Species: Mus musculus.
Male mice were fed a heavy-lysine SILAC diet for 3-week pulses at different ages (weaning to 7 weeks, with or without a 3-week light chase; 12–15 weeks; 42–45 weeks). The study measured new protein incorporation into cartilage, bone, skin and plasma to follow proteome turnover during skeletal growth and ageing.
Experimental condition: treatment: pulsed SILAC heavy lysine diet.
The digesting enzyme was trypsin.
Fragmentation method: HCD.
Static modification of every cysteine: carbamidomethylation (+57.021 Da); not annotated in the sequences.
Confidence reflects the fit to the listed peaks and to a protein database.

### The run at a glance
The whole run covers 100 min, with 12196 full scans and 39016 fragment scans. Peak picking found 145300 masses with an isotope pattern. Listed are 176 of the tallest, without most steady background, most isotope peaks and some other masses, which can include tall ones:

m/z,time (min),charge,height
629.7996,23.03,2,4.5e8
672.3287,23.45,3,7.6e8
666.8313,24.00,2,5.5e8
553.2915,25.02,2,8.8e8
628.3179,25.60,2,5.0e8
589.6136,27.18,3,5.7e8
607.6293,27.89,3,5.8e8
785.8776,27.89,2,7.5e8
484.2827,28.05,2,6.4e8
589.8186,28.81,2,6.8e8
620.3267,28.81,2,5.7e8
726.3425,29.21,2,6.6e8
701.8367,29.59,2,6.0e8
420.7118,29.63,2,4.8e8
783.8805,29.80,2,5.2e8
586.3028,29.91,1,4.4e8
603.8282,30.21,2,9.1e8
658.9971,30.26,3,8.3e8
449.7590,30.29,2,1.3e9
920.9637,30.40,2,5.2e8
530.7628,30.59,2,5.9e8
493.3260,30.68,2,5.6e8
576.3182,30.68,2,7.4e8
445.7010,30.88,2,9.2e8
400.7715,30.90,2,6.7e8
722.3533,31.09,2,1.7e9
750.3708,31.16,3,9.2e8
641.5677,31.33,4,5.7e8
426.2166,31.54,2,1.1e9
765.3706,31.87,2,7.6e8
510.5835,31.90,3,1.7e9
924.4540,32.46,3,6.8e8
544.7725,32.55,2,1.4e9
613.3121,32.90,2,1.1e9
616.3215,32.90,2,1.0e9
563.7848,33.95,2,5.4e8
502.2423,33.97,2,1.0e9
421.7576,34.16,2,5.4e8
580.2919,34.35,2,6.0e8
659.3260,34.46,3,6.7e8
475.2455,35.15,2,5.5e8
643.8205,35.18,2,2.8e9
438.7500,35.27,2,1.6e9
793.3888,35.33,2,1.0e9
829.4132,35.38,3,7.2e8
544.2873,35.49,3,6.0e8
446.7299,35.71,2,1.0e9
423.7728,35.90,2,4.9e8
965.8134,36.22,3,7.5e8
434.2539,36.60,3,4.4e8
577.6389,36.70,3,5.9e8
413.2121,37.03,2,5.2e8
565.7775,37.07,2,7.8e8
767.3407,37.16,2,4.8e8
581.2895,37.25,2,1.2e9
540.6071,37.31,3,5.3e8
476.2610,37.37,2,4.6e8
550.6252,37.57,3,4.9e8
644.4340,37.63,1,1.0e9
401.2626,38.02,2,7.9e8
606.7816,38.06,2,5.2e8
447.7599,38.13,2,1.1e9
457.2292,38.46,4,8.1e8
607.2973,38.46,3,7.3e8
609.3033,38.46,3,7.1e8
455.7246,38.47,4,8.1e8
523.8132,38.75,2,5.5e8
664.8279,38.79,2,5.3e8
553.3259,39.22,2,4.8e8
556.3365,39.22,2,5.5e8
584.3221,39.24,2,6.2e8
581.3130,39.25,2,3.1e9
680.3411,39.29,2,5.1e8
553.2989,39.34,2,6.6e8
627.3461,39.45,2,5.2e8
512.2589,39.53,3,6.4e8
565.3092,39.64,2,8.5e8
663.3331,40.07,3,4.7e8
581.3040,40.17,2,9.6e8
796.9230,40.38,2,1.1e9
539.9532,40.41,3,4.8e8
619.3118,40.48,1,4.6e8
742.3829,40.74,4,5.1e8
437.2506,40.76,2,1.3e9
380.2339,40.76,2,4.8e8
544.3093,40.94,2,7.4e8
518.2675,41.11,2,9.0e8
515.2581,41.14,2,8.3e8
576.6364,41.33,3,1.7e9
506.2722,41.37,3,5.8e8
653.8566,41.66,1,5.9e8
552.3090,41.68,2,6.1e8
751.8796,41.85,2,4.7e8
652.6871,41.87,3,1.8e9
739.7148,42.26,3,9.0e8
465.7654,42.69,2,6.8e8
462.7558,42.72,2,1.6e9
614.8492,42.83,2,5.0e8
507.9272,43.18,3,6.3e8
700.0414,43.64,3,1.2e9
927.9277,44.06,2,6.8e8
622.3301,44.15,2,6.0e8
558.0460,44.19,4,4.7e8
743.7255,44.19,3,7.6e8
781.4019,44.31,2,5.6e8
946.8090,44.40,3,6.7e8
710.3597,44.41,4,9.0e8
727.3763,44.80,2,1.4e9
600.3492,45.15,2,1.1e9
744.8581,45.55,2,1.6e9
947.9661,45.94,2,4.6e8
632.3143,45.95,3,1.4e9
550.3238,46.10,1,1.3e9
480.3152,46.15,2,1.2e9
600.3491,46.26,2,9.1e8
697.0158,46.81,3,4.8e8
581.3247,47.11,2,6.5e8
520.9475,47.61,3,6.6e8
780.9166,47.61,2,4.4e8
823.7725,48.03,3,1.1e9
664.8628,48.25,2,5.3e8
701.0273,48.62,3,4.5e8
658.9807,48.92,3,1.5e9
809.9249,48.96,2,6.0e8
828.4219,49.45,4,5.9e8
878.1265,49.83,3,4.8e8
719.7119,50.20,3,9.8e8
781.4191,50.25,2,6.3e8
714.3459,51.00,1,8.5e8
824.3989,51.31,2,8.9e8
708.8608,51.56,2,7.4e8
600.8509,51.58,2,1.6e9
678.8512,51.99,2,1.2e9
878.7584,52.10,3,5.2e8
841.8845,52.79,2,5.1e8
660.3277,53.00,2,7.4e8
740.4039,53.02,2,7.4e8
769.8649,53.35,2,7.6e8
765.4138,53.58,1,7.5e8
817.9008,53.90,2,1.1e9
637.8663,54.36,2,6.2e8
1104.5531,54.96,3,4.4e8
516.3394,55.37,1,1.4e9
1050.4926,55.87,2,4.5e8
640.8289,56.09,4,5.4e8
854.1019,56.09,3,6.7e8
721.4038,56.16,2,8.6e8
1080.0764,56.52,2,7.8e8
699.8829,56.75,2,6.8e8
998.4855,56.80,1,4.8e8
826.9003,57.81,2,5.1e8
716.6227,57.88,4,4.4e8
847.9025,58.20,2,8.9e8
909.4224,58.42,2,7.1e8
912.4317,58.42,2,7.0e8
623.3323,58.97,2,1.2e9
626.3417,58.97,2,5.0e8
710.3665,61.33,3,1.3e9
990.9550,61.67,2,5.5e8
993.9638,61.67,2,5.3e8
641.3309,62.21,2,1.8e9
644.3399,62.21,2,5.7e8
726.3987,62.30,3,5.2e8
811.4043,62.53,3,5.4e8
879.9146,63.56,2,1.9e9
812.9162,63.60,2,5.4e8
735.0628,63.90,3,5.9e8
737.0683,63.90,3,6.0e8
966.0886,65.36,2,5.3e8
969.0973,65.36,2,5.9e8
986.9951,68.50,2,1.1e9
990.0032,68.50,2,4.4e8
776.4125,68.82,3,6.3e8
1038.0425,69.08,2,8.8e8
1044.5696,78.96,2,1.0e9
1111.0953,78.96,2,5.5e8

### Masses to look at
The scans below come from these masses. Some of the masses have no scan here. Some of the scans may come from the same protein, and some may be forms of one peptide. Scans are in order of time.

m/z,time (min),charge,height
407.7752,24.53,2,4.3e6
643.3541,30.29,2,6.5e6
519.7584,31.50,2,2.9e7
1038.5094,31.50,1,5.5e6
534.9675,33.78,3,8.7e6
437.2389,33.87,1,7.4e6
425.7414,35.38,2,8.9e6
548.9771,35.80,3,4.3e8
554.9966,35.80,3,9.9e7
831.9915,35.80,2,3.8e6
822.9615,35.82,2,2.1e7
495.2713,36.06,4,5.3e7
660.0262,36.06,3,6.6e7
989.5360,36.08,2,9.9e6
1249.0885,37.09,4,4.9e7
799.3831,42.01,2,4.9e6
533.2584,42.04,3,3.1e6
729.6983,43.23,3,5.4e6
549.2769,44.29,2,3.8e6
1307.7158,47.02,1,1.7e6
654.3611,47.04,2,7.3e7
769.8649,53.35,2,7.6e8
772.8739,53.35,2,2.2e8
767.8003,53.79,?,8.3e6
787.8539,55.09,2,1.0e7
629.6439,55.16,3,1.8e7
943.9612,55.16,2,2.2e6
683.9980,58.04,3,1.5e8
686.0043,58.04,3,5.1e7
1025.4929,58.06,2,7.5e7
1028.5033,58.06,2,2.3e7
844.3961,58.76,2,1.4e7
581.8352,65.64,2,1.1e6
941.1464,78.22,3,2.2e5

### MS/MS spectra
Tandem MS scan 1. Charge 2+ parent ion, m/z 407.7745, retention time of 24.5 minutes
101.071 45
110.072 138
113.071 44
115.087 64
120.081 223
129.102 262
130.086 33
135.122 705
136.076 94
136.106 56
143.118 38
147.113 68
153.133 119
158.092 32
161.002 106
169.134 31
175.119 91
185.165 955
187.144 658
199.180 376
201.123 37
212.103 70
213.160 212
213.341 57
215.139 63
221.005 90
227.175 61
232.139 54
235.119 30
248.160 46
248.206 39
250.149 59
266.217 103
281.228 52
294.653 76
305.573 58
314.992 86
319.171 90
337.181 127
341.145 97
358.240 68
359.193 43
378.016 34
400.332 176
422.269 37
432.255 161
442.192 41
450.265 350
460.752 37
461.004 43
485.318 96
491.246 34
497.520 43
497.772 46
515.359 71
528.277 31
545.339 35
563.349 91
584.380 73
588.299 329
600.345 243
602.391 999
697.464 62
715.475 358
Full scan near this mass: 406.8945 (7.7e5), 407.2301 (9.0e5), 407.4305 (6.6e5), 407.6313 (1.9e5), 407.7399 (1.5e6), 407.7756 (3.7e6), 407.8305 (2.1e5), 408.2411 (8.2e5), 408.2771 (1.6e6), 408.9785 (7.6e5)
Peak annotations: {"153.133": "y1", "266.217": "y2", "400.332": "y3", "515.359": "y4", "602.391": "y5", "715.475": "y6", "358.240": "y6^2", "213.160": "b2", "135.122": "y1-18", "136.106": "y1-17", "248.206": "y2-18", "584.380": "y5-18", "697.464": "y6-18", "185.165": "a2", "319.171": "internal-SDK(+6.02)-18", "337.181": "internal-SDK(+6.02)", "450.265": "internal-LSDK(+6.02)"}
Candidate: VLSDK(+6.02)LK(+6.02)
Reliability: 99%
Other contenders: none
Source protein: Tropomyosin alpha-1 chain (Tpm1, P58771)

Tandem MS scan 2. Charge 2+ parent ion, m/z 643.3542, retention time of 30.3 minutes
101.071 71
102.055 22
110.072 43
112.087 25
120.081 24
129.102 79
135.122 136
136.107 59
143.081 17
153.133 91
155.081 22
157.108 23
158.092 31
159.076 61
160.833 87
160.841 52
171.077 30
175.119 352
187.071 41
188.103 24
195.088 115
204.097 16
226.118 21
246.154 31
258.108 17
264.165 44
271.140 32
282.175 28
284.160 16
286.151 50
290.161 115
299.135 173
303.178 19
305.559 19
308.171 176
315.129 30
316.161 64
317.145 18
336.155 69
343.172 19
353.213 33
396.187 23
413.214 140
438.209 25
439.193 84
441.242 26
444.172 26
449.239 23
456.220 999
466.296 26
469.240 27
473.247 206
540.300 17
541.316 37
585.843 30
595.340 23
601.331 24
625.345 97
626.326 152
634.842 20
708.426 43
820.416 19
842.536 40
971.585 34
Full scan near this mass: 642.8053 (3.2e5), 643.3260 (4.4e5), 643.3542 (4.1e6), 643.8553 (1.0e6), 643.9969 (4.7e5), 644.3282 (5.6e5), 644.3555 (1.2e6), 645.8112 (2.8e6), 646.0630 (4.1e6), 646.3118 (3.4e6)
Peak annotations: {"153.133": "y1", "282.175": "y2", "353.213": "y3", "466.296": "y4", "595.340": "y5", "708.426": "y6", "842.536": "y7", "971.585": "y8", "585.843": "y10^2", "187.071": "b2", "315.129": "b3", "444.172": "b4", "820.416": "b7", "135.122": "y1-18", "136.107": "y1-17", "264.165": "y2-18", "541.316": "y9-18^2", "159.076": "a2", "634.842": "prec-17^2", "101.071": "Q immonium", "102.055": "E immonium"}
Candidate: DAQEK(+6.02)LELAEK(+6.02)
Reliability: 99%
Other contenders: none
Source protein: Tropomyosin alpha-1 chain (Tpm1, P58771) (or a close relative)

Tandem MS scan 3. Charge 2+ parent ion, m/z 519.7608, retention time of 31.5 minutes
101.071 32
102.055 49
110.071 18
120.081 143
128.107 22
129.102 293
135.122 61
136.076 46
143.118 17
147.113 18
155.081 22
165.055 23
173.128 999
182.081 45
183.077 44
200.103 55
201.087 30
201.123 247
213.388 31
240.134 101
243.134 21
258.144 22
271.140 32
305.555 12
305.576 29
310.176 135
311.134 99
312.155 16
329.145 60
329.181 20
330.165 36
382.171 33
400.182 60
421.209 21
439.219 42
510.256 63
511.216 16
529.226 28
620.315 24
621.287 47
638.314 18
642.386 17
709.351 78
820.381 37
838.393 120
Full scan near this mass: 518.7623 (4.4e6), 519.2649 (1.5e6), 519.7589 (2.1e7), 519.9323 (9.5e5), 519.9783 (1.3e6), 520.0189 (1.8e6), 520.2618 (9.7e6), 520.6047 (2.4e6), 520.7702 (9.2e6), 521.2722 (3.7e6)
Peak annotations: {"182.081": "y1", "310.176": "y2", "439.219": "y3", "510.256": "y4", "638.314": "y5", "709.351": "y6", "838.393": "y7", "201.123": "b2", "330.165": "b3", "421.209": "y3-18", "621.287": "y5-17", "820.381": "y7-18", "312.155": "b3-18", "173.128": "a2", "183.077": "internal-EA-18", "200.103": "internal-AQ", "201.087": "internal-EA", "240.134": "internal-EK-18", "243.134": "internal-LE", "258.144": "internal-EK", "271.140": "internal-AQA", "311.134": "internal-EAQ-18", "329.145": "internal-EAQ", "329.181": "internal-AEK", "400.182": "internal-EAQA", "101.071": "Q immonium", "102.055": "E immonium", "136.076": "Y immonium"}
Candidate: SLEAQAEKY
Reliability: 99%
Other contenders: none
Source protein: Tropomyosin alpha-1 chain (Tpm1, P58771) (or a close relative)

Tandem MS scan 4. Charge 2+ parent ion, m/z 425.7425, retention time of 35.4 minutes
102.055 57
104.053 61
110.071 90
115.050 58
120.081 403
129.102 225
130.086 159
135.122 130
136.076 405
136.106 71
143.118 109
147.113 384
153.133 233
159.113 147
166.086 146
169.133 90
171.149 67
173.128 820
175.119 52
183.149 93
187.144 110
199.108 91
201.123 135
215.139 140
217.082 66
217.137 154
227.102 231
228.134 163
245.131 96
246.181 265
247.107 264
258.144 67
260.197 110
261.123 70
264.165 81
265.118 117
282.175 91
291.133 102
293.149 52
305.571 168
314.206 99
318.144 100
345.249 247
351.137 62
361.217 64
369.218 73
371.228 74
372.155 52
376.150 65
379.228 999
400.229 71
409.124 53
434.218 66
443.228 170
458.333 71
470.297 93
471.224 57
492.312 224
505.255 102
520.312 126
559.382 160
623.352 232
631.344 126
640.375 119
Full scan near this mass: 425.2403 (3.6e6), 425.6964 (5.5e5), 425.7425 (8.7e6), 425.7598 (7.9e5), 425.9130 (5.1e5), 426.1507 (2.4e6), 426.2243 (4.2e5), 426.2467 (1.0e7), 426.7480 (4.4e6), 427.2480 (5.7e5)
Peak annotations: {"153.133": "y1", "282.175": "y2", "379.228": "y3", "492.312": "y4", "623.352": "y5", "115.050": "b2", "228.134": "b3", "135.122": "y1-18", "136.106": "y1-17", "264.165": "y2-18", "361.217": "y3-18", "471.224": "internal-MLPE", "102.055": "E immonium", "104.053": "M immonium"}
Candidate: GGIMLPEK(+6.02)
Reliability: 99%
Other contenders: none
Source protein: 10 kDa heat shock protein, mitochondrial (Hspe1, Q64433)

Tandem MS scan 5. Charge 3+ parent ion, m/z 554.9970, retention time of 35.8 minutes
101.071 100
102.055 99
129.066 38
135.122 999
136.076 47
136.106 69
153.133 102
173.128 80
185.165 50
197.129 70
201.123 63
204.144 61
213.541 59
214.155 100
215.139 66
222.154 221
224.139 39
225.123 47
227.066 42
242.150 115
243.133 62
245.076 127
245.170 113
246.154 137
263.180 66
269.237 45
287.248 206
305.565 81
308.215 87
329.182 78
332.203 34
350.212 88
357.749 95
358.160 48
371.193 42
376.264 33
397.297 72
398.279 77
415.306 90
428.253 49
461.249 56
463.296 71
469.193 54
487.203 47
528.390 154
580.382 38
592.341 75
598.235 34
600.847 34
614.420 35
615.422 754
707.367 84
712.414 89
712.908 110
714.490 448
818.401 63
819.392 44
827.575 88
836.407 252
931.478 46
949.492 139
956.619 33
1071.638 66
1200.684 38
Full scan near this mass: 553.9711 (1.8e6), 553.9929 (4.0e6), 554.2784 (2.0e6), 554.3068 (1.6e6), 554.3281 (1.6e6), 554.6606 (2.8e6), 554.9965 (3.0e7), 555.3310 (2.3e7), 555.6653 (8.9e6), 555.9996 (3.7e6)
Peak annotations: {"153.133": "y1", "287.248": "y2", "415.306": "y3", "528.390": "y4", "615.422": "y5", "308.215": "y5^2", "714.490": "y6", "357.749": "y6^2", "827.575": "y7", "956.619": "y8", "1071.638": "y9", "1200.684": "y10", "600.847": "y10^2", "222.154": "b2", "350.212": "b3", "463.296": "b4", "592.341": "b5", "707.367": "b6", "836.407": "b7", "949.492": "b8", "135.122": "y1-18", "136.106": "y1-17", "269.237": "y2-18", "397.297": "y3-18", "398.279": "y3-17", "712.414": "y12-18^2", "712.908": "y12-17^2", "204.144": "b2-18", "332.203": "b3-18", "818.401": "b7-18", "931.478": "b8-18", "173.128": "internal-SL-28", "201.123": "internal-SL", "214.155": "internal-QL-28", "215.139": "internal-LE-28", "225.123": "internal-LE-18", "227.066": "internal-ED-18", "242.150": "internal-QL", "243.133": "internal-LE", "245.076": "internal-ED", "263.180": "internal-K(+6.02)Q", "329.182": "internal-SLQ", "358.160": "internal-LED", "371.193": "internal-QLE", "376.264": "internal-K(+6.02)QL", "428.253": "internal-VSLQ", "487.203": "internal-LEDE", "101.071": "Q immonium", "102.055": "E immonium"}
Candidate: SK(+6.02)QLEDELVSLQK(+6.02)K(+6.02)
Reliability: 99%
Other contenders: none
Source protein: Tropomyosin alpha-1 chain (Tpm1, P58771)

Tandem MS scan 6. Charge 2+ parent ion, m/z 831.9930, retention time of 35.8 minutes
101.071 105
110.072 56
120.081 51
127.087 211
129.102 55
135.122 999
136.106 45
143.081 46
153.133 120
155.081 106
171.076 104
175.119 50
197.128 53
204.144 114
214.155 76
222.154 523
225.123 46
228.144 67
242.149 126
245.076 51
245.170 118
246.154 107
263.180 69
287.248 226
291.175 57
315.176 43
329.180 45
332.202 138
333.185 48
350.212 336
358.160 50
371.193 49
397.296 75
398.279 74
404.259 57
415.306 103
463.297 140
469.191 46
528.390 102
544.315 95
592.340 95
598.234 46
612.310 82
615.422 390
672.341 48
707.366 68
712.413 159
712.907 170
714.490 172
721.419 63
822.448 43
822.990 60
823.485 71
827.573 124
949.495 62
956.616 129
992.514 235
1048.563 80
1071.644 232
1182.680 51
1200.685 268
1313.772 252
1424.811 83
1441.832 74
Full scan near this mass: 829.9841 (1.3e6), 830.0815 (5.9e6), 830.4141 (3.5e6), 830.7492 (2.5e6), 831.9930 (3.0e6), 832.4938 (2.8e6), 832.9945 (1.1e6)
Same neutral mass as scan 5, in a different charge state and at about the same time. Recurring here: that scan's y3, y4, y5, y6, y7, y8, y9 and y10.
Peak annotations: {"153.133": "y1", "287.248": "y2", "415.306": "y3", "528.390": "y4", "615.422": "y5", "714.490": "y6", "827.573": "y7", "956.616": "y8", "1071.644": "y9", "1200.685": "y10", "1313.772": "y11", "1441.832": "y12", "721.419": "y12^2", "222.154": "b2", "350.212": "b3", "463.297": "b4", "592.340": "b5", "707.366": "b6", "949.495": "b8", "1048.563": "b9", "135.122": "y1-18", "136.106": "y1-17", "397.296": "y3-18", "398.279": "y3-17", "1182.680": "y10-18", "1424.811": "y12-17", "712.413": "y12-18^2", "712.907": "y12-17^2", "204.144": "b2-18", "332.202": "b3-18", "333.185": "b3-17", "822.990": "prec-18^2", "823.485": "prec-17^2", "214.155": "internal-QL-28", "242.149": "internal-QL", "245.076": "internal-ED", "263.180": "internal-K(+6.02)Q", "329.180": "internal-SLQ", "358.160": "internal-LED", "371.193": "internal-QLE", "101.071": "Q immonium"}
Candidate: SK(+6.02)QLEDELVSLQK(+6.02)K(+6.02)
Reliability: 99%
Other contenders: none
Source protein: Tropomyosin alpha-1 chain (Tpm1, P58771)

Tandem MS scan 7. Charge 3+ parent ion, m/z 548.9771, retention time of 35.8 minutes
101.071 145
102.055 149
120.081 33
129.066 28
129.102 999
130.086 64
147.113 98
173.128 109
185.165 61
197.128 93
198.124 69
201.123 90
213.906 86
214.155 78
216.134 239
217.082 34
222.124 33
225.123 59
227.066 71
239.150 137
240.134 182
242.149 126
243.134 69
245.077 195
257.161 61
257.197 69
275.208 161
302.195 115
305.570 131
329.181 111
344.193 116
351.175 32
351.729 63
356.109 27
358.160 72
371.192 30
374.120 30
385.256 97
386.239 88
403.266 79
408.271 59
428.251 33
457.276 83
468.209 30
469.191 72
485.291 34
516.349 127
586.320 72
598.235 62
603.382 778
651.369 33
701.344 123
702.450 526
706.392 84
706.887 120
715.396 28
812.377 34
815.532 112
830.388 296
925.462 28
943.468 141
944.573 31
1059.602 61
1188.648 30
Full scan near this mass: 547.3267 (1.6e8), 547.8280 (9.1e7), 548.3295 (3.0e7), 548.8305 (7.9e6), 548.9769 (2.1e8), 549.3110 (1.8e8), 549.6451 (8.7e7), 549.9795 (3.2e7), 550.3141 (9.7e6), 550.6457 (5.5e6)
Peak annotations: {"147.113": "y1", "275.208": "y2", "403.266": "y3", "516.349": "y4", "603.382": "y5", "302.195": "y5^2", "702.450": "y6", "351.729": "y6^2", "815.532": "y7", "408.271": "y7^2", "944.573": "y8", "1059.602": "y9", "1188.648": "y10", "651.369": "y11^2", "715.396": "y12^2", "216.134": "b2", "344.193": "b3", "457.276": "b4", "586.320": "b5", "701.344": "b6", "351.175": "b6^2", "830.388": "b7", "943.468": "b8", "129.102": "y1-18", "130.086": "y1-17", "257.197": "y2-18", "385.256": "y3-18", "386.239": "y3-17", "706.392": "y12-18^2", "706.887": "y12-17^2", "198.124": "b2-18", "812.377": "b7-18", "925.462": "b8-18", "173.128": "internal-SL-28", "201.123": "internal-SL", "214.155": "internal-QL-28", "217.082": "internal-ED-28", "225.123": "internal-LE-18", "227.066": "internal-ED-18", "242.149": "internal-QL", "243.134": "internal-LE", "245.077": "internal-ED", "257.161": "internal-KQ", "329.181": "internal-SLQ", "356.109": "internal-EDE-18", "358.160": "internal-LED", "371.192": "internal-QLE", "374.120": "internal-EDE", "428.251": "internal-VSLQ", "101.071": "Q immonium", "102.055": "E immonium"}
Candidate: SKQLEDELVSLQKK
Reliability: 99%
Other contenders: none
Source protein: Tropomyosin alpha-1 chain (Tpm1, P58771)

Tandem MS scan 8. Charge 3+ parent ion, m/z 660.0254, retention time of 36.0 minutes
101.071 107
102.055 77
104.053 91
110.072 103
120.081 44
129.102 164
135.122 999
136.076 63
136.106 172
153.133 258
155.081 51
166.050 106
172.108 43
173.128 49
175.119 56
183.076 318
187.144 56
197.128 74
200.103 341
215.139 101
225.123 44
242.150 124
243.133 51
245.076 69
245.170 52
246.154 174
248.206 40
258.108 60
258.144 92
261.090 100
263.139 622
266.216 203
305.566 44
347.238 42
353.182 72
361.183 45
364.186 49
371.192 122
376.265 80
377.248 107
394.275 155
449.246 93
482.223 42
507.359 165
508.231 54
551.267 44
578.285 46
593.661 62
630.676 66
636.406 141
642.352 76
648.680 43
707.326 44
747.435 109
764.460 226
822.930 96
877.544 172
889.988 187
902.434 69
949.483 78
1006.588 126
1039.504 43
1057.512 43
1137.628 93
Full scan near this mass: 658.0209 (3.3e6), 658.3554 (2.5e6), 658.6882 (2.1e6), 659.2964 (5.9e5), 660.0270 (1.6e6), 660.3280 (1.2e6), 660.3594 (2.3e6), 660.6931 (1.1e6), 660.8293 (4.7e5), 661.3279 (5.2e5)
Peak annotations: {"153.133": "y1", "266.216": "y2", "394.275": "y3", "507.359": "y4", "636.406": "y5", "764.460": "y6", "877.544": "y7", "1006.588": "y8", "1137.628": "y9", "822.930": "y13^2", "889.988": "y14^2", "593.661": "y14^3", "200.103": "b2", "449.246": "b4", "225.123": "b4^2", "578.285": "b5", "707.326": "b6", "551.267": "b9^2", "135.122": "y1-18", "136.106": "y1-17", "248.206": "y2-18", "376.265": "y3-18", "377.248": "y3-17", "747.435": "y6-17", "183.076": "b2-17", "172.108": "a2", "215.139": "internal-EI-28", "242.150": "internal-IQ", "243.133": "internal-EI", "245.076": "internal-DE", "258.108": "internal-QE", "261.090": "internal-ME", "353.182": "internal-EIQ-18", "371.192": "internal-EIQ", "508.231": "internal-K(+6.02)DEE", "101.071": "Q immonium", "102.055": "E immonium", "104.053": "M immonium"}
Candidate: AQK(+6.02)DEEK(+6.02)MEIQEIQLK(+6.02)
Reliability: 99%
Other contenders: none
Source protein: Tropomyosin alpha-1 chain (Tpm1, P58771)

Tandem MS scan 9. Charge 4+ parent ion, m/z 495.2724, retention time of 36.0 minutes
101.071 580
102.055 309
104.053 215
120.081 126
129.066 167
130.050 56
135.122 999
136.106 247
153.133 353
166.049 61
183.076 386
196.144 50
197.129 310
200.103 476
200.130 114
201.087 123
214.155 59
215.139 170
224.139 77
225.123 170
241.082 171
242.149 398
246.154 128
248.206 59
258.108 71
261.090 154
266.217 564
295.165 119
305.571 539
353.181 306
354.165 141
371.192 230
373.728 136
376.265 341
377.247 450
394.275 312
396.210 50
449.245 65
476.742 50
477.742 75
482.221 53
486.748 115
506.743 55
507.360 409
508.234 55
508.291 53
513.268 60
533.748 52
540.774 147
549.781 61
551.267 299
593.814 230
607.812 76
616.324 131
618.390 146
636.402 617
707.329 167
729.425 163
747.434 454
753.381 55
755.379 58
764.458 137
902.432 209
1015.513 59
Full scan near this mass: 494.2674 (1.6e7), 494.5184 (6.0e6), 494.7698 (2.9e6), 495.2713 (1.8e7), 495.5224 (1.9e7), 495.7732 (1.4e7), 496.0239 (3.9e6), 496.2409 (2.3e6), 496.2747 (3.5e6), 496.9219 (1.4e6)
Same neutral mass as scan 8, in a different charge state and at about the same time. Recurring here: that scan's b6, b9^2, y1, y2, y3, y4, y5 and y6.
Peak annotations: {"153.133": "y1", "266.217": "y2", "394.275": "y3", "507.360": "y4", "636.402": "y5", "764.458": "y6", "200.103": "b2", "449.245": "b4", "225.123": "b4^2", "707.329": "b6", "354.165": "b6^2", "486.748": "b8^2", "551.267": "b9^2", "607.812": "b10^2", "135.122": "y1-18", "136.106": "y1-17", "248.206": "y2-18", "376.265": "y3-18", "377.247": "y3-17", "618.390": "y5-18", "747.434": "y6-17", "373.728": "y6-18^2", "183.076": "b2-17", "477.742": "b8-18^2", "214.155": "internal-IQ-28", "242.149": "internal-IQ", "258.108": "internal-QE", "261.090": "internal-ME", "353.181": "internal-EIQ-18", "371.192": "internal-EIQ", "508.234": "internal-K(+6.02)DEE", "508.291": "internal-K(+6.02)MEI", "101.071": "Q immonium", "102.055": "E immonium", "104.053": "M immonium"}
Candidate: AQK(+6.02)DEEK(+6.02)MEIQEIQLK(+6.02)
Reliability: 99%
Other contenders: none
Source protein: Tropomyosin alpha-1 chain (Tpm1, P58771)

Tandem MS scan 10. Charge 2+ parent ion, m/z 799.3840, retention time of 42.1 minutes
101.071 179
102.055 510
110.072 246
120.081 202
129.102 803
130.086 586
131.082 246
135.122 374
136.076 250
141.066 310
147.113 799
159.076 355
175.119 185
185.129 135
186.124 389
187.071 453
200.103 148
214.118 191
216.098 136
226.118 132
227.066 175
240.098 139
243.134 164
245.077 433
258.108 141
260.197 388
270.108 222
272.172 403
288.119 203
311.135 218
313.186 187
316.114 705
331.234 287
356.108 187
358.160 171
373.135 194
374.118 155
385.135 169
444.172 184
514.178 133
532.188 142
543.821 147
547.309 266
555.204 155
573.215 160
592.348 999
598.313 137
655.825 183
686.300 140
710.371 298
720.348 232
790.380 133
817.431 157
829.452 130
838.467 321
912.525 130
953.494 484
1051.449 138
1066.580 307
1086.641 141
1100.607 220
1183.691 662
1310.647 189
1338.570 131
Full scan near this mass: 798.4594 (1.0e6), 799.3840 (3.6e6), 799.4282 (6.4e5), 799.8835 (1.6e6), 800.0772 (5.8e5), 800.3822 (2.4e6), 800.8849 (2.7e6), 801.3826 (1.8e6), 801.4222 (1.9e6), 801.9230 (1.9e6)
Peak annotations: {"147.113": "y1", "260.197": "y2", "331.234": "y3", "547.309": "y5", "710.371": "y6", "838.467": "y7", "953.494": "y8", "1066.580": "y9", "598.313": "y10^2", "1310.647": "y11", "655.825": "y11^2", "720.348": "y12^2", "159.076": "b2", "288.119": "b3", "532.188": "b5", "1051.449": "b9", "1338.570": "b12", "129.102": "y1-18", "130.086": "y1-17", "141.066": "b2-18", "270.108": "b3-18", "385.135": "b4-18", "514.178": "b5-18", "131.082": "a2", "790.380": "prec-18^2", "356.108": "internal-EDE-18", "358.160": "internal-DEL", "374.118": "internal-EDE", "102.055": "E immonium", "136.076": "Y immonium"}
Candidate: GTEDELDKYSEALK
Reliability: 99%
Other contenders: none
Source protein: Tropomyosin alpha-1 chain (Tpm1, P58771) (or a close relative)

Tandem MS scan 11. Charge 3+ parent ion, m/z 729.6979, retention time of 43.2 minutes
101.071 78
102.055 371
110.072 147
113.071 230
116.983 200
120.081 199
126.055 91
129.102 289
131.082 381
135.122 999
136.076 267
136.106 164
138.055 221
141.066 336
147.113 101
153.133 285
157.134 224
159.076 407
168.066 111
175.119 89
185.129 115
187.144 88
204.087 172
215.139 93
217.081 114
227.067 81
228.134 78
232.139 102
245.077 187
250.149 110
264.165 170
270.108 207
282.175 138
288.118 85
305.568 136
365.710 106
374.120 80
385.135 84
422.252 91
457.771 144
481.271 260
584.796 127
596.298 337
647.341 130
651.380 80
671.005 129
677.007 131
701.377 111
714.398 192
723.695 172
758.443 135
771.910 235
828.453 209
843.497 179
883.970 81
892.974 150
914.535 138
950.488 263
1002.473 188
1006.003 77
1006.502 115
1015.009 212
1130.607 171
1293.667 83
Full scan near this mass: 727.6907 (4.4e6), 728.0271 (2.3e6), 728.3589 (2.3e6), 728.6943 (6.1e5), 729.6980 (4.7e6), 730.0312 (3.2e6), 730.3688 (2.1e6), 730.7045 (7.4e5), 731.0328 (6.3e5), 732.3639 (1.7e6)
Relative to scan 10, this peptide measures about 589.32 Da heavier. Recurring here: that scan's b2 and b3. Shifted by that mass, divided by the ion's charge: scan 10's y10^2 to 892.974 (y15^2 here), y11^2 to 950.488 (y16^2 here), y12^2 to 1015.009 (y17^2 here).
Peak annotations: {"153.133": "y1", "282.175": "y2", "481.271": "y4", "596.298": "y5", "365.710": "y6^2", "843.497": "y7", "422.252": "y7^2", "914.535": "y8", "457.771": "y8^2", "1130.607": "y10", "1293.667": "y11", "647.341": "y11^2", "714.398": "y12^2", "771.910": "y13^2", "828.453": "y14^2", "892.974": "y15^2", "950.488": "y16^2", "1015.009": "y17^2", "677.007": "y17^3", "159.076": "b2", "288.118": "b3", "135.122": "y1-18", "136.106": "y1-17", "264.165": "y2-18", "883.970": "y15-18^2", "1006.003": "y17-18^2", "1006.502": "y17-17^2", "141.066": "b2-18", "270.108": "b3-18", "385.135": "b4-18", "131.082": "a2", "723.695": "prec-18^3", "157.134": "internal-AL-28", "185.129": "internal-AL", "217.081": "internal-SE", "227.067": "internal-ED-18", "245.077": "internal-ED", "250.149": "internal-DK(+6.02)", "374.120": "internal-EDE", "101.071": "Q immonium", "102.055": "E immonium", "136.076": "Y immonium"}
Candidate: GTEDELDK(+6.02)YSEALK(+6.02)DAQEK(+6.02)
Reliability: 99%
Other contenders: none
Source protein: Tropomyosin alpha-1 chain (Tpm1, P58771) (or a close relative)

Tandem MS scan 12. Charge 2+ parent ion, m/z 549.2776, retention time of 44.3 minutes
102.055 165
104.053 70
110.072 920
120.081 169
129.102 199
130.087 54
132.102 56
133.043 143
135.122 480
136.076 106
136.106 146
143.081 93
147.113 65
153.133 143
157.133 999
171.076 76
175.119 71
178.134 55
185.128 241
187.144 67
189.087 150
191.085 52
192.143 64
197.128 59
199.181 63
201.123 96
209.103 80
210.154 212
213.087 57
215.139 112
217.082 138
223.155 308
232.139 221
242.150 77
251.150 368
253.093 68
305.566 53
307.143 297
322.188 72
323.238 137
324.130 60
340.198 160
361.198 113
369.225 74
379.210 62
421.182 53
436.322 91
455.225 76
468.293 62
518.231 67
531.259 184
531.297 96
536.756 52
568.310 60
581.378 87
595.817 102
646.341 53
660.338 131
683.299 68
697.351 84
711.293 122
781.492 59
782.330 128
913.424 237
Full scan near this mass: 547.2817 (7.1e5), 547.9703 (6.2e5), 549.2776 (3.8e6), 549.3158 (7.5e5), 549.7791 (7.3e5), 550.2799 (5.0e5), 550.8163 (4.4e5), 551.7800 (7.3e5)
Peak annotations: {"132.102": "y1", "340.198": "y3", "455.225": "y4", "568.310": "y5", "697.351": "y6", "913.424": "y8", "185.128": "b2", "322.188": "y3-18", "157.133": "a2", "324.130": "internal-DHA", "102.055": "E immonium", "110.072": "H immonium"}
Candidate: AISEELDHAL
Reliability: 90%
Other contenders: none
Source protein: Tropomyosin alpha-1 chain (Tpm1, P58771)

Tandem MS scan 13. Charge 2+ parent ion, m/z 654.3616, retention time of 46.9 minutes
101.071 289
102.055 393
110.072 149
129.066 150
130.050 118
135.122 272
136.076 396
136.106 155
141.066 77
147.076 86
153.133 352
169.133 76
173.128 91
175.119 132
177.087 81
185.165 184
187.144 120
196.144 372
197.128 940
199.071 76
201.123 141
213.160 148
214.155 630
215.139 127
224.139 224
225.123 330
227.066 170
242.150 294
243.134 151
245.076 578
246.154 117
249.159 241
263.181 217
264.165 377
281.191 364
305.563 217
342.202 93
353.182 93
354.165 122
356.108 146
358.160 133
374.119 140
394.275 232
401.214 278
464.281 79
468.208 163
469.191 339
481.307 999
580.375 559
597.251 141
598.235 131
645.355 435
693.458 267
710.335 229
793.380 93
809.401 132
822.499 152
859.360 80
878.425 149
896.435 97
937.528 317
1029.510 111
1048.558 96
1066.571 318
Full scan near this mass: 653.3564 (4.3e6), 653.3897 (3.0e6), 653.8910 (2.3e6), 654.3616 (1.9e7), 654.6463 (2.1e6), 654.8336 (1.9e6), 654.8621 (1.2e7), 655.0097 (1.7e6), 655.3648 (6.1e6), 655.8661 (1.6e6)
Peak annotations: {"153.133": "y1", "281.191": "y2", "394.275": "y3", "481.307": "y4", "580.375": "y5", "693.458": "y6", "822.499": "y7", "937.528": "y8", "1066.571": "y9", "242.150": "b2", "135.122": "y1-18", "136.106": "y1-17", "263.181": "y2-18", "264.165": "y2-17", "464.281": "y4-17", "1048.558": "y9-18", "224.139": "b2-18", "225.123": "b2-17", "353.182": "b3-18", "354.165": "b3-17", "468.208": "b4-18", "469.191": "b4-17", "597.251": "b5-18", "598.235": "b5-17", "710.335": "b6-18", "809.401": "b7-18", "896.435": "b8-18", "101.071": "a1", "214.155": "a2", "645.355": "prec-18^2", "173.128": "internal-SL-28", "185.165": "internal-LV-28", "201.123": "internal-SL", "213.160": "internal-LV", "215.139": "internal-LE-28", "227.066": "internal-ED-18", "243.134": "internal-LE", "245.076": "internal-ED", "342.202": "internal-ELV", "356.108": "internal-EDE-18", "358.160": "internal-LED", "374.119": "internal-EDE", "102.055": "E immonium"}
Candidate: QLEDELVSLQK(+6.02)
Reliability: 99%
Other contenders: none
Source protein: Tropomyosin alpha-1 chain (Tpm1, P58771)

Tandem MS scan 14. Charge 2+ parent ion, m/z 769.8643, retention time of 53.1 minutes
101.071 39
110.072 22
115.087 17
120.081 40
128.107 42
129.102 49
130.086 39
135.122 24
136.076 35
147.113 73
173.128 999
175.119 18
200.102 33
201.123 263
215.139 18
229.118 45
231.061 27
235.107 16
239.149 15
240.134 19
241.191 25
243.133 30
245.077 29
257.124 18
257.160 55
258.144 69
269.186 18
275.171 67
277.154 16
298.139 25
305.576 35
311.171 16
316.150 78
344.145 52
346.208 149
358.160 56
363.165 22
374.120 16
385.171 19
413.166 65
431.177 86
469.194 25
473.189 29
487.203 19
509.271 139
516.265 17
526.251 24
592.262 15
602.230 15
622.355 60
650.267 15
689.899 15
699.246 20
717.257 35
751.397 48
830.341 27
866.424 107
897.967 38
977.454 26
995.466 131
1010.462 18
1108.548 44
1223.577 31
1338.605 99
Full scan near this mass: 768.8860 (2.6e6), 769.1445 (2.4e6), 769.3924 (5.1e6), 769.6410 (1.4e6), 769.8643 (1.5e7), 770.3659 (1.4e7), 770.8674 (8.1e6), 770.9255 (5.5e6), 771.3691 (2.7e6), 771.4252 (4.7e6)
Peak annotations: {"147.113": "y1", "275.171": "y2", "346.208": "y3", "509.271": "y4", "622.355": "y5", "751.397": "y6", "866.424": "y7", "995.466": "y8", "1108.548": "y9", "1223.577": "y10", "1338.605": "y11", "201.123": "b2", "316.150": "b3", "431.177": "b4", "129.102": "y1-18", "130.086": "y1-17", "257.160": "y2-18", "258.144": "y2-17", "977.454": "y8-18", "298.139": "b3-18", "413.166": "b4-18", "526.251": "b5-18", "173.128": "a2", "200.102": "internal-AQ", "215.139": "internal-LE-28", "229.118": "internal-ID", "231.061": "internal-DD", "235.107": "internal-YA", "243.133": "internal-LE", "245.077": "internal-ED", "277.154": "internal-LY", "344.145": "internal-IDD", "358.160": "internal-DLE", "363.165": "internal-YAQ", "374.120": "internal-EDE", "473.189": "internal-DDLE", "487.203": "internal-LEDE", "101.071": "Q immonium", "136.076": "Y immonium"}
Candidate: SIDDLEDELYAQK
Reliability: 99%
Other contenders: none
Source protein: Tropomyosin alpha-1 chain (Tpm1, P58771)

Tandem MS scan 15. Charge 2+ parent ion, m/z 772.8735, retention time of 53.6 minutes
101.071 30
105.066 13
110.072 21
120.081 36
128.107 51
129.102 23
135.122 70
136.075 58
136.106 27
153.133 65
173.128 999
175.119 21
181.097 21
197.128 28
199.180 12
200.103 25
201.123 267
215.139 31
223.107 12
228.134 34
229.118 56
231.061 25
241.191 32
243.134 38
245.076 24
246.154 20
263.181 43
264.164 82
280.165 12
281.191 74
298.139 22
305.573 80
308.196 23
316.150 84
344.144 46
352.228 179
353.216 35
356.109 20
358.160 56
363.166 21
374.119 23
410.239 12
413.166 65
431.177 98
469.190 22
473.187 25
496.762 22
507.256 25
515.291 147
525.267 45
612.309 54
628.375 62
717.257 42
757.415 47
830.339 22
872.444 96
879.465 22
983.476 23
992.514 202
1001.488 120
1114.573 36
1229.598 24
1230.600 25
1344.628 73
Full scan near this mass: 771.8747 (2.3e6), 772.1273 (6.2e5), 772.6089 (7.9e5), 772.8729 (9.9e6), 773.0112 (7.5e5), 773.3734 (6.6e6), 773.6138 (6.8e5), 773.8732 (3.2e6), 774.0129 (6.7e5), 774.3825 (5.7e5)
Against scan 14, the neutral mass is about 6.02 Da heavier. Shared peaks include that scan's b2, b3 and b4. Shifted by that mass: that scan's y1 to 153.133, y2 to 281.191, y3 to 352.228, y4 to 515.291, y5 to 628.375.
Peak annotations: {"153.133": "y1", "281.191": "y2", "352.228": "y3", "515.291": "y4", "628.375": "y5", "757.415": "y6", "872.444": "y7", "1001.488": "y8", "1114.573": "y9", "1229.598": "y10", "1344.628": "y11", "201.123": "b2", "316.150": "b3", "431.177": "b4", "135.122": "y1-18", "136.106": "y1-17", "263.181": "y2-18", "264.164": "y2-17", "983.476": "y8-18", "298.139": "b3-18", "413.166": "b4-18", "173.128": "a2", "200.103": "internal-AQ", "215.139": "internal-LE-28", "229.118": "internal-ID", "231.061": "internal-DD", "243.134": "internal-LE", "245.076": "internal-ED", "344.144": "internal-IDD", "356.109": "internal-EDE-18", "358.160": "internal-DLE", "363.166": "internal-YAQ", "374.119": "internal-EDE", "473.187": "internal-DDLE", "101.071": "Q immonium", "136.075": "Y immonium", "1230.600": "y10 13C"}
Candidate: SIDDLEDELYAQK(+6.02)
Reliability: 99%
Other contenders: none
Source protein: Tropomyosin alpha-1 chain (Tpm1, P58771)

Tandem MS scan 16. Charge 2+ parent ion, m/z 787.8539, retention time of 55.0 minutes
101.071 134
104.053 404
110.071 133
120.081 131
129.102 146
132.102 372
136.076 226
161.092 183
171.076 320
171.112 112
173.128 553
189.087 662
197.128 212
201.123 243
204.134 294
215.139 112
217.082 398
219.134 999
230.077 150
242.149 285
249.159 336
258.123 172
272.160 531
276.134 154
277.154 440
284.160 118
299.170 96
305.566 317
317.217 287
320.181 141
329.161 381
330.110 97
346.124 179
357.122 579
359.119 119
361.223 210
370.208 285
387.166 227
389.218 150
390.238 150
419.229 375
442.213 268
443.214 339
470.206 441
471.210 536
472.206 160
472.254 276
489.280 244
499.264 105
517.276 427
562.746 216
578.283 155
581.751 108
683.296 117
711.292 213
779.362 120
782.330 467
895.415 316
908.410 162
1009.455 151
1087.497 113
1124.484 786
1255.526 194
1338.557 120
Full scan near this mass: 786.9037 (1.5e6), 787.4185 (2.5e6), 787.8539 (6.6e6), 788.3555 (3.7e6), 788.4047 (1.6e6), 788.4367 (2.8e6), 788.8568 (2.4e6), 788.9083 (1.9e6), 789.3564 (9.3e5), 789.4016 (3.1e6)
Peak annotations: {"132.102": "y1", "219.134": "y2", "320.181": "y3", "217.082": "b2", "346.124": "b3", "711.292": "b6", "782.330": "b7", "895.415": "b8", "1009.455": "b9", "1124.484": "b10", "562.746": "b10^2", "1255.526": "b11", "201.123": "y2-18", "1338.557": "b12-18", "189.087": "a2", "683.296": "a6", "299.170": "internal-ALN", "104.053": "M immonium", "110.071": "H immonium"}
Candidate: SEELDHALNDMTSI
Reliability: 99%
Other contenders: none
Source protein: Tropomyosin alpha-1 chain (Tpm1, P58771)

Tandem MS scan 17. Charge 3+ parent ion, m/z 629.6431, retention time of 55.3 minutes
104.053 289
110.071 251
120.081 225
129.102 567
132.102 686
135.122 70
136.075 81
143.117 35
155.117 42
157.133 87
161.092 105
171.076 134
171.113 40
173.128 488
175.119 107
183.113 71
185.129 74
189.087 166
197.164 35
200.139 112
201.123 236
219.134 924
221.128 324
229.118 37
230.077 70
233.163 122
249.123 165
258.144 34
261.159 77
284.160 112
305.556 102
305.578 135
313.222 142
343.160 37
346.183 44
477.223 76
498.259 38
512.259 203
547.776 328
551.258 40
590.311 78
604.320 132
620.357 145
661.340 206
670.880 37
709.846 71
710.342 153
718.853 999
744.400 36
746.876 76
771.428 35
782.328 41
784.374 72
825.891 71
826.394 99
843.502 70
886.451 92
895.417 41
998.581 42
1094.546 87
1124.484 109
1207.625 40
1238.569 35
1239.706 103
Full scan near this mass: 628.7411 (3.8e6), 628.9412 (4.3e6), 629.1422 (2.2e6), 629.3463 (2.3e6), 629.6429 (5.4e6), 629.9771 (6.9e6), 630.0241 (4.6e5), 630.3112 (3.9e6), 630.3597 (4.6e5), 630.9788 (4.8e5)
Relative to scan 16, the neutral mass is about 312.21 Da heavier. Recurring here: that scan's y1 and y2. Shifted by that mass, divided by the ion's charge: scan 16's b7 to 1094.546 (b10 here), b8 to 1207.625 (b11 here), b10^2 to 718.853 (b13^2 here).
Peak annotations: {"132.102": "y1", "219.134": "y2", "200.139": "b2", "313.222": "b3", "771.428": "b7", "886.451": "b8", "512.259": "b9^2", "1094.546": "b10", "547.776": "b10^2", "1207.625": "b11", "604.320": "b11^2", "661.340": "b12^2", "718.853": "b13^2", "784.374": "b14^2", "201.123": "y2-18", "183.113": "b2-17", "709.846": "b13-18^2", "710.342": "b13-17^2", "825.891": "b15-18^2", "157.133": "internal-AI-28", "161.092": "internal-TS-28", "171.076": "internal-TS-18", "185.129": "internal-AI", "189.087": "internal-TS", "229.118": "internal-LD", "230.077": "internal-ND", "343.160": "internal-LND", "104.053": "M immonium", "110.071": "H immonium", "826.394": "b15-18^2 13C"}
Candidate: KAISEELDHALNDMTSI
Reliability: 99%
Other contenders: none
Source protein: Tropomyosin alpha-1 chain (Tpm1, P58771)

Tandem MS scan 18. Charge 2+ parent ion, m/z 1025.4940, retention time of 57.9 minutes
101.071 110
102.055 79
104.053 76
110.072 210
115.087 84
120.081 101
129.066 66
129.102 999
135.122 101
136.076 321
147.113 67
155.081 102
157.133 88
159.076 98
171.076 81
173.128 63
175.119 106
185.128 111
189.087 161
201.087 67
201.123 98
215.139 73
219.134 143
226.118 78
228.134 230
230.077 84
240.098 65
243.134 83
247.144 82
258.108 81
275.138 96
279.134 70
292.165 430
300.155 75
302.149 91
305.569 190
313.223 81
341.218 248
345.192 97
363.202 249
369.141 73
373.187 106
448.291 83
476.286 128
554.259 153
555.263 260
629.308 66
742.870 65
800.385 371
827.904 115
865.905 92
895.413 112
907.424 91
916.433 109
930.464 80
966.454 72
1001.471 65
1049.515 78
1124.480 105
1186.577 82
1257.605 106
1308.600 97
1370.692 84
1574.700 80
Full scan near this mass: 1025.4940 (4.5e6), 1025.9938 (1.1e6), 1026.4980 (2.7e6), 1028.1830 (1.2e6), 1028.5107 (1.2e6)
Against scan 17, this peptide measures about 163.07 Da heavier. The peaks in common include scan 17's y2. Moved by the same mass, divided by the ion's charge: scan 17's b2 to 363.202 (b3 here), b3 to 476.286 (b4 here), b8 to 1049.515 (b9 here), b10 to 1257.605 (b11 here), b10^2 to 629.308 (b11^2 here).
Peak annotations: {"219.134": "y2", "1001.471": "y9", "1574.700": "y14", "292.165": "b2", "363.202": "b3", "476.286": "b4", "1049.515": "b9", "1186.577": "b10", "1257.605": "b11", "629.308": "b11^2", "1370.692": "b12", "742.870": "b13^2", "800.385": "b14^2", "865.905": "b15^2", "916.433": "b16^2", "201.123": "y2-18", "275.138": "b2-17", "345.192": "b3-18", "907.424": "b16-18^2", "448.291": "a4", "313.223": "internal-KAI", "102.055": "E immonium", "104.053": "M immonium", "110.072": "H immonium", "136.076": "Y immonium"}
Candidate: YKAISEELDHALNDMTSI
Reliability: 99%
Other contenders: none
Source protein: Tropomyosin alpha-1 chain (Tpm1, P58771)

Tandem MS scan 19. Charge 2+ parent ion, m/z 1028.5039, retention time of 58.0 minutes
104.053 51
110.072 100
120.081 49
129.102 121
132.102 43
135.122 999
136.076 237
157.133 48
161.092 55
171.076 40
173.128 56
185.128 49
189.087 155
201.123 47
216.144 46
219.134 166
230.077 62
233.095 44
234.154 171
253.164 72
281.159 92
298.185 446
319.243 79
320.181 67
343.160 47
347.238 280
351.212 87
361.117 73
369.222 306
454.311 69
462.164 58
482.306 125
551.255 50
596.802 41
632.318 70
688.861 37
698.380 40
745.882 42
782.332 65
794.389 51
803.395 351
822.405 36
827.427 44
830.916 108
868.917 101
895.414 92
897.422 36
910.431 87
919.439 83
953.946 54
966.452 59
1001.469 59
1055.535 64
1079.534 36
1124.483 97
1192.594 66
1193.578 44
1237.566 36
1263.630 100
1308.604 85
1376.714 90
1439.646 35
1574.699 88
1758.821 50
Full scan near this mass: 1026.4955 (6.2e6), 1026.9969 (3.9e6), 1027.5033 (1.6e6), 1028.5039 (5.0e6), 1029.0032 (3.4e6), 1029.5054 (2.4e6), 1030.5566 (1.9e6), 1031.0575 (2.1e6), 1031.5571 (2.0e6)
Against scan 18, this peptide measures about 6.02 Da heavier. The peaks in common include that scan's y2, y9 and y14. Shifted by that mass: that scan's b2 to 298.185, b3 to 369.222, b4 to 482.306, b9 to 1055.535, b10 to 1192.594.
Peak annotations: {"132.102": "y1", "219.134": "y2", "320.181": "y3", "1001.469": "y9", "1574.699": "y14", "1758.821": "y16", "298.185": "b2", "369.222": "b3", "482.306": "b4", "698.380": "b6", "827.427": "b7", "1055.535": "b9", "1192.594": "b10", "596.802": "b10^2", "1263.630": "b11", "632.318": "b11^2", "1376.714": "b12", "688.861": "b12^2", "745.882": "b13^2", "803.395": "b14^2", "868.917": "b15^2", "919.439": "b16^2", "201.123": "y2-18", "281.159": "b2-17", "351.212": "b3-18", "794.389": "b14-18^2", "910.431": "b16-18^2", "953.946": "b17-18^2", "454.311": "a4", "157.133": "internal-AI-28", "161.092": "internal-TS-28", "171.076": "internal-TS-18", "185.128": "internal-AI", "189.087": "internal-TS", "230.077": "internal-ND", "233.095": "internal-MT", "319.243": "internal-K(+6.02)AI", "343.160": "internal-LND", "361.117": "internal-NDM", "462.164": "internal-NDMT", "104.053": "M immonium", "110.072": "H immonium", "136.076": "Y immonium"}
Candidate: YK(+6.02)AISEELDHALNDMTSI
Reliability: 99%
Other contenders: none
Source protein: Tropomyosin alpha-1 chain (Tpm1, P58771)

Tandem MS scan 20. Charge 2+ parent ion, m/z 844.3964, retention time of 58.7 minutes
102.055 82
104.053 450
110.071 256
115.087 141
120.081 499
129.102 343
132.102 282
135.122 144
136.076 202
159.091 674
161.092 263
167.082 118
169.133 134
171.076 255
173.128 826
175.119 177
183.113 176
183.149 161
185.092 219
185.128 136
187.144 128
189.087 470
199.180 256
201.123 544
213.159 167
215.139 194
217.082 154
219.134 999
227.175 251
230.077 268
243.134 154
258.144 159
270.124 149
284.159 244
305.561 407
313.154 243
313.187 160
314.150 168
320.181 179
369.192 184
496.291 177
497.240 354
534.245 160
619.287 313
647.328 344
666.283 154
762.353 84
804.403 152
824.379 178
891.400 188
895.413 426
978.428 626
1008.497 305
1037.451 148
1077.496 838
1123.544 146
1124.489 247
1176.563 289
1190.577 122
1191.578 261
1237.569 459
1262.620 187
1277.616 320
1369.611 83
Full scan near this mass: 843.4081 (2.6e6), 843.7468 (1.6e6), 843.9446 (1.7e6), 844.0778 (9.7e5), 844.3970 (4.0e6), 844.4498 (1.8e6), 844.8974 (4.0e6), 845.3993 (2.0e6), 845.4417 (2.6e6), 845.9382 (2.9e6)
Relative to scan 16, this peptide measures about 113.09 Da heavier. Shared peaks include scan 16's y1, y2 and y3. Moved by the same mass, divided by the ion's charge: scan 16's b6 to 824.379 (b7 here), b7 to 895.413 (b8 here), b8 to 1008.497 (b9 here), b10 to 1237.569 (b11 here), b10^2 to 619.287 (b11^2 here).
Peak annotations: {"132.102": "y1", "219.134": "y2", "320.181": "y3", "201.123": "b2", "824.379": "b7", "895.413": "b8", "1008.497": "b9", "1237.569": "b11", "619.287": "b11^2", "183.113": "b2-18", "173.128": "a2", "102.055": "E immonium", "104.053": "M immonium", "110.071": "H immonium"}
Candidate: ISEELDHALNDMTSI
Reliability: 99%
Other contenders: none
Source protein: Tropomyosin alpha-1 chain (Tpm1, P58771)

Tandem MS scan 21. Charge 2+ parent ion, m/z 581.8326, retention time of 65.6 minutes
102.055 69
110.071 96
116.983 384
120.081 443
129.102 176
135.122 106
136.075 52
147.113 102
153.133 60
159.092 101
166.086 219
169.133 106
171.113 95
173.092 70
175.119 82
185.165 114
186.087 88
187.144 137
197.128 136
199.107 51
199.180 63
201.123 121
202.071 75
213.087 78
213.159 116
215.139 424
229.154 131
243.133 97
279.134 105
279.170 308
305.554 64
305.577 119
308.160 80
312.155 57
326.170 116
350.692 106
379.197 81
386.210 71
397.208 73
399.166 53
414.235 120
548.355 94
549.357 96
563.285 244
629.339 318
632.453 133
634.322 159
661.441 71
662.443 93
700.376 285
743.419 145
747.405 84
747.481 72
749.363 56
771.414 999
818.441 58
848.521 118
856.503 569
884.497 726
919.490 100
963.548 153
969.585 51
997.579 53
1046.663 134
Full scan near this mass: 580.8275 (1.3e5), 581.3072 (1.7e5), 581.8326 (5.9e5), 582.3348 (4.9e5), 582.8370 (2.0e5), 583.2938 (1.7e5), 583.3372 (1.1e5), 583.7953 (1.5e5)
Peak annotations: {"166.086": "y1", "279.170": "y2", "629.339": "b5", "700.376": "b6", "350.692": "b6^2", "771.414": "b7", "386.210": "b7^2", "884.497": "b8", "997.579": "b9", "743.419": "a7", "856.503": "a8", "969.585": "a9", "326.170": "internal-PLD", "397.208": "internal-PLDA", "120.081": "F immonium"}
Candidate: RFPLDAAIIF
Reliability: 98%
Other contenders: none
Source protein: Uroporphyrinogen decarboxylase (Urod, P70697)

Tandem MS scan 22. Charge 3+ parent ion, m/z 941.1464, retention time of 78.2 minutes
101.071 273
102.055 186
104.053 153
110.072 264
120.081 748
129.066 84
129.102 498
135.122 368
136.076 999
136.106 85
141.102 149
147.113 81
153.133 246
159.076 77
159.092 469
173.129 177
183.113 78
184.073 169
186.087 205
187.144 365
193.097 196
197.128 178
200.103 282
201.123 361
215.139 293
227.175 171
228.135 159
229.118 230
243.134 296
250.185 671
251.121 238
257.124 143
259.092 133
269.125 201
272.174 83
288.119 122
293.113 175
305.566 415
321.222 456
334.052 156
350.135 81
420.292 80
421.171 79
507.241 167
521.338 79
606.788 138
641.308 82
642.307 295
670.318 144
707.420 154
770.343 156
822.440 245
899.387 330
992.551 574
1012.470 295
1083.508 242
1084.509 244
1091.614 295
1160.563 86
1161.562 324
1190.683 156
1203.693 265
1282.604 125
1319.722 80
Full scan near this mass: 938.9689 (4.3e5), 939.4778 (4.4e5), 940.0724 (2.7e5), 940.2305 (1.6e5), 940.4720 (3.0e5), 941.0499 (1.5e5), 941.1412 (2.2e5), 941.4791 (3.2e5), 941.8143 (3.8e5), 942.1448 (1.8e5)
Peak annotations: {"153.133": "y1", "250.185": "y2", "321.222": "y3", "420.292": "y4", "521.338": "y5", "707.420": "y6", "822.440": "y7", "992.551": "y9", "1091.614": "y10", "1190.683": "y11", "1319.722": "y12", "641.308": "b6", "770.343": "b7", "899.387": "b8", "1012.470": "b9", "1083.508": "b10", "1282.604": "b12", "670.318": "b13^2", "135.122": "y1-18", "136.106": "y1-17", "129.066": "internal-AG", "173.129": "internal-TV-28", "183.113": "internal-TV-18", "200.103": "internal-AQ", "201.123": "internal-TV", "215.139": "internal-LE-28", "229.118": "internal-EV", "243.134": "internal-LE", "257.124": "internal-QAG", "259.092": "internal-EE", "293.113": "internal-YE", "350.135": "internal-GYE", "421.171": "internal-AGYE", "101.071": "Q immonium", "102.055": "E immonium", "110.072": "H immonium", "120.081": "F immonium", "136.076": "Y immonium", "159.092": "W immonium", "1084.509": "b10 13C"}
Candidate: DGHFALEELAQAGYEVVGLDWTVAPK(+6.02)
Reliability: 99%
Other contenders: none
Source protein: Uroporphyrinogen decarboxylase (Urod, P70697)

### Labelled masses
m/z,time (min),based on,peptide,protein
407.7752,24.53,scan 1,VLSDK(+6.02)LK(+6.02),Tpm1
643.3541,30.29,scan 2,DAQEK(+6.02)LELAEK(+6.02),Tpm1 (or a close relative)
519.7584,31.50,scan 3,SLEAQAEKY,Tpm1 (or a close relative)
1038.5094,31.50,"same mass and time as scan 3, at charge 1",SLEAQAEKY,Tpm1 (or a close relative)
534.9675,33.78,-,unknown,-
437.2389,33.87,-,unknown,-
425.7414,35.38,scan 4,GGIMLPEK(+6.02),Hspe1
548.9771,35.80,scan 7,SKQLEDELVSLQKK,Tpm1
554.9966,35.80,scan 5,SK(+6.02)QLEDELVSLQK(+6.02)K(+6.02),Tpm1
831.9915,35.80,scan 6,SK(+6.02)QLEDELVSLQK(+6.02)K(+6.02),Tpm1
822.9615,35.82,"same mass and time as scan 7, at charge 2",SKQLEDELVSLQKK,Tpm1
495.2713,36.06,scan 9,AQK(+6.02)DEEK(+6.02)MEIQEIQLK(+6.02),Tpm1
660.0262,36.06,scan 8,AQK(+6.02)DEEK(+6.02)MEIQEIQLK(+6.02),Tpm1
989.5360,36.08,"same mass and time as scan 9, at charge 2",AQK(+6.02)DEEK(+6.02)MEIQEIQLK(+6.02),Tpm1
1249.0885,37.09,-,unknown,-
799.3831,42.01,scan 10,GTEDELDKYSEALK,Tpm1 (or a close relative)
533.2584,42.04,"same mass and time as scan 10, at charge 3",GTEDELDKYSEALK,Tpm1 (or a close relative)
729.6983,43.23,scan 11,GTEDELDK(+6.02)YSEALK(+6.02)DAQEK(+6.02),Tpm1 (or a close relative)
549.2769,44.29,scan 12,AISEELDHAL,Tpm1
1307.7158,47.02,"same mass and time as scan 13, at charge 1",QLEDELVSLQK(+6.02),Tpm1
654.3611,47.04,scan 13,QLEDELVSLQK(+6.02),Tpm1
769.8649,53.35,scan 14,SIDDLEDELYAQK,Tpm1
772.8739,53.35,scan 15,SIDDLEDELYAQK(+6.02),Tpm1
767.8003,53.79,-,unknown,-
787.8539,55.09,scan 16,SEELDHALNDMTSI,Tpm1
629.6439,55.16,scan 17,KAISEELDHALNDMTSI,Tpm1
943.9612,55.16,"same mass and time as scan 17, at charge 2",KAISEELDHALNDMTSI,Tpm1
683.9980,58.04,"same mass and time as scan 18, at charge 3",YKAISEELDHALNDMTSI,Tpm1
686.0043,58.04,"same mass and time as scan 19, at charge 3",YK(+6.02)AISEELDHALNDMTSI,Tpm1
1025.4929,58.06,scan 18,YKAISEELDHALNDMTSI,Tpm1
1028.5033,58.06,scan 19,YK(+6.02)AISEELDHALNDMTSI,Tpm1
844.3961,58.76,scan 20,ISEELDHALNDMTSI,Tpm1
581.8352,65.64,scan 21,RFPLDAAIIF,Urod
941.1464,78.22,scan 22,DGHFALEELAQAGYEVVGLDWTVAPK(+6.02),Urod

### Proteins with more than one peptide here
- Scans 1, 2, 3, 5, 6, 7, 8, 9, 10, 11, 12, 13, 14, 15, 16, 17, 18, 19 and 20: 14 peptides of Tropomyosin alpha-1 chain (Tpm1, P58771). These scans cover residues 36-49, 52-76, 134-149, 206-214, 227-233, 252-264 and 267-284 of its 284 residues. 4 of the peptides could also come from a close relative.
- Scans 21 and 22: 2 peptides of Uroporphyrinogen decarboxylase (Urod, P70697). These scans cover residues 75-84 and 264-289 of its 367 residues.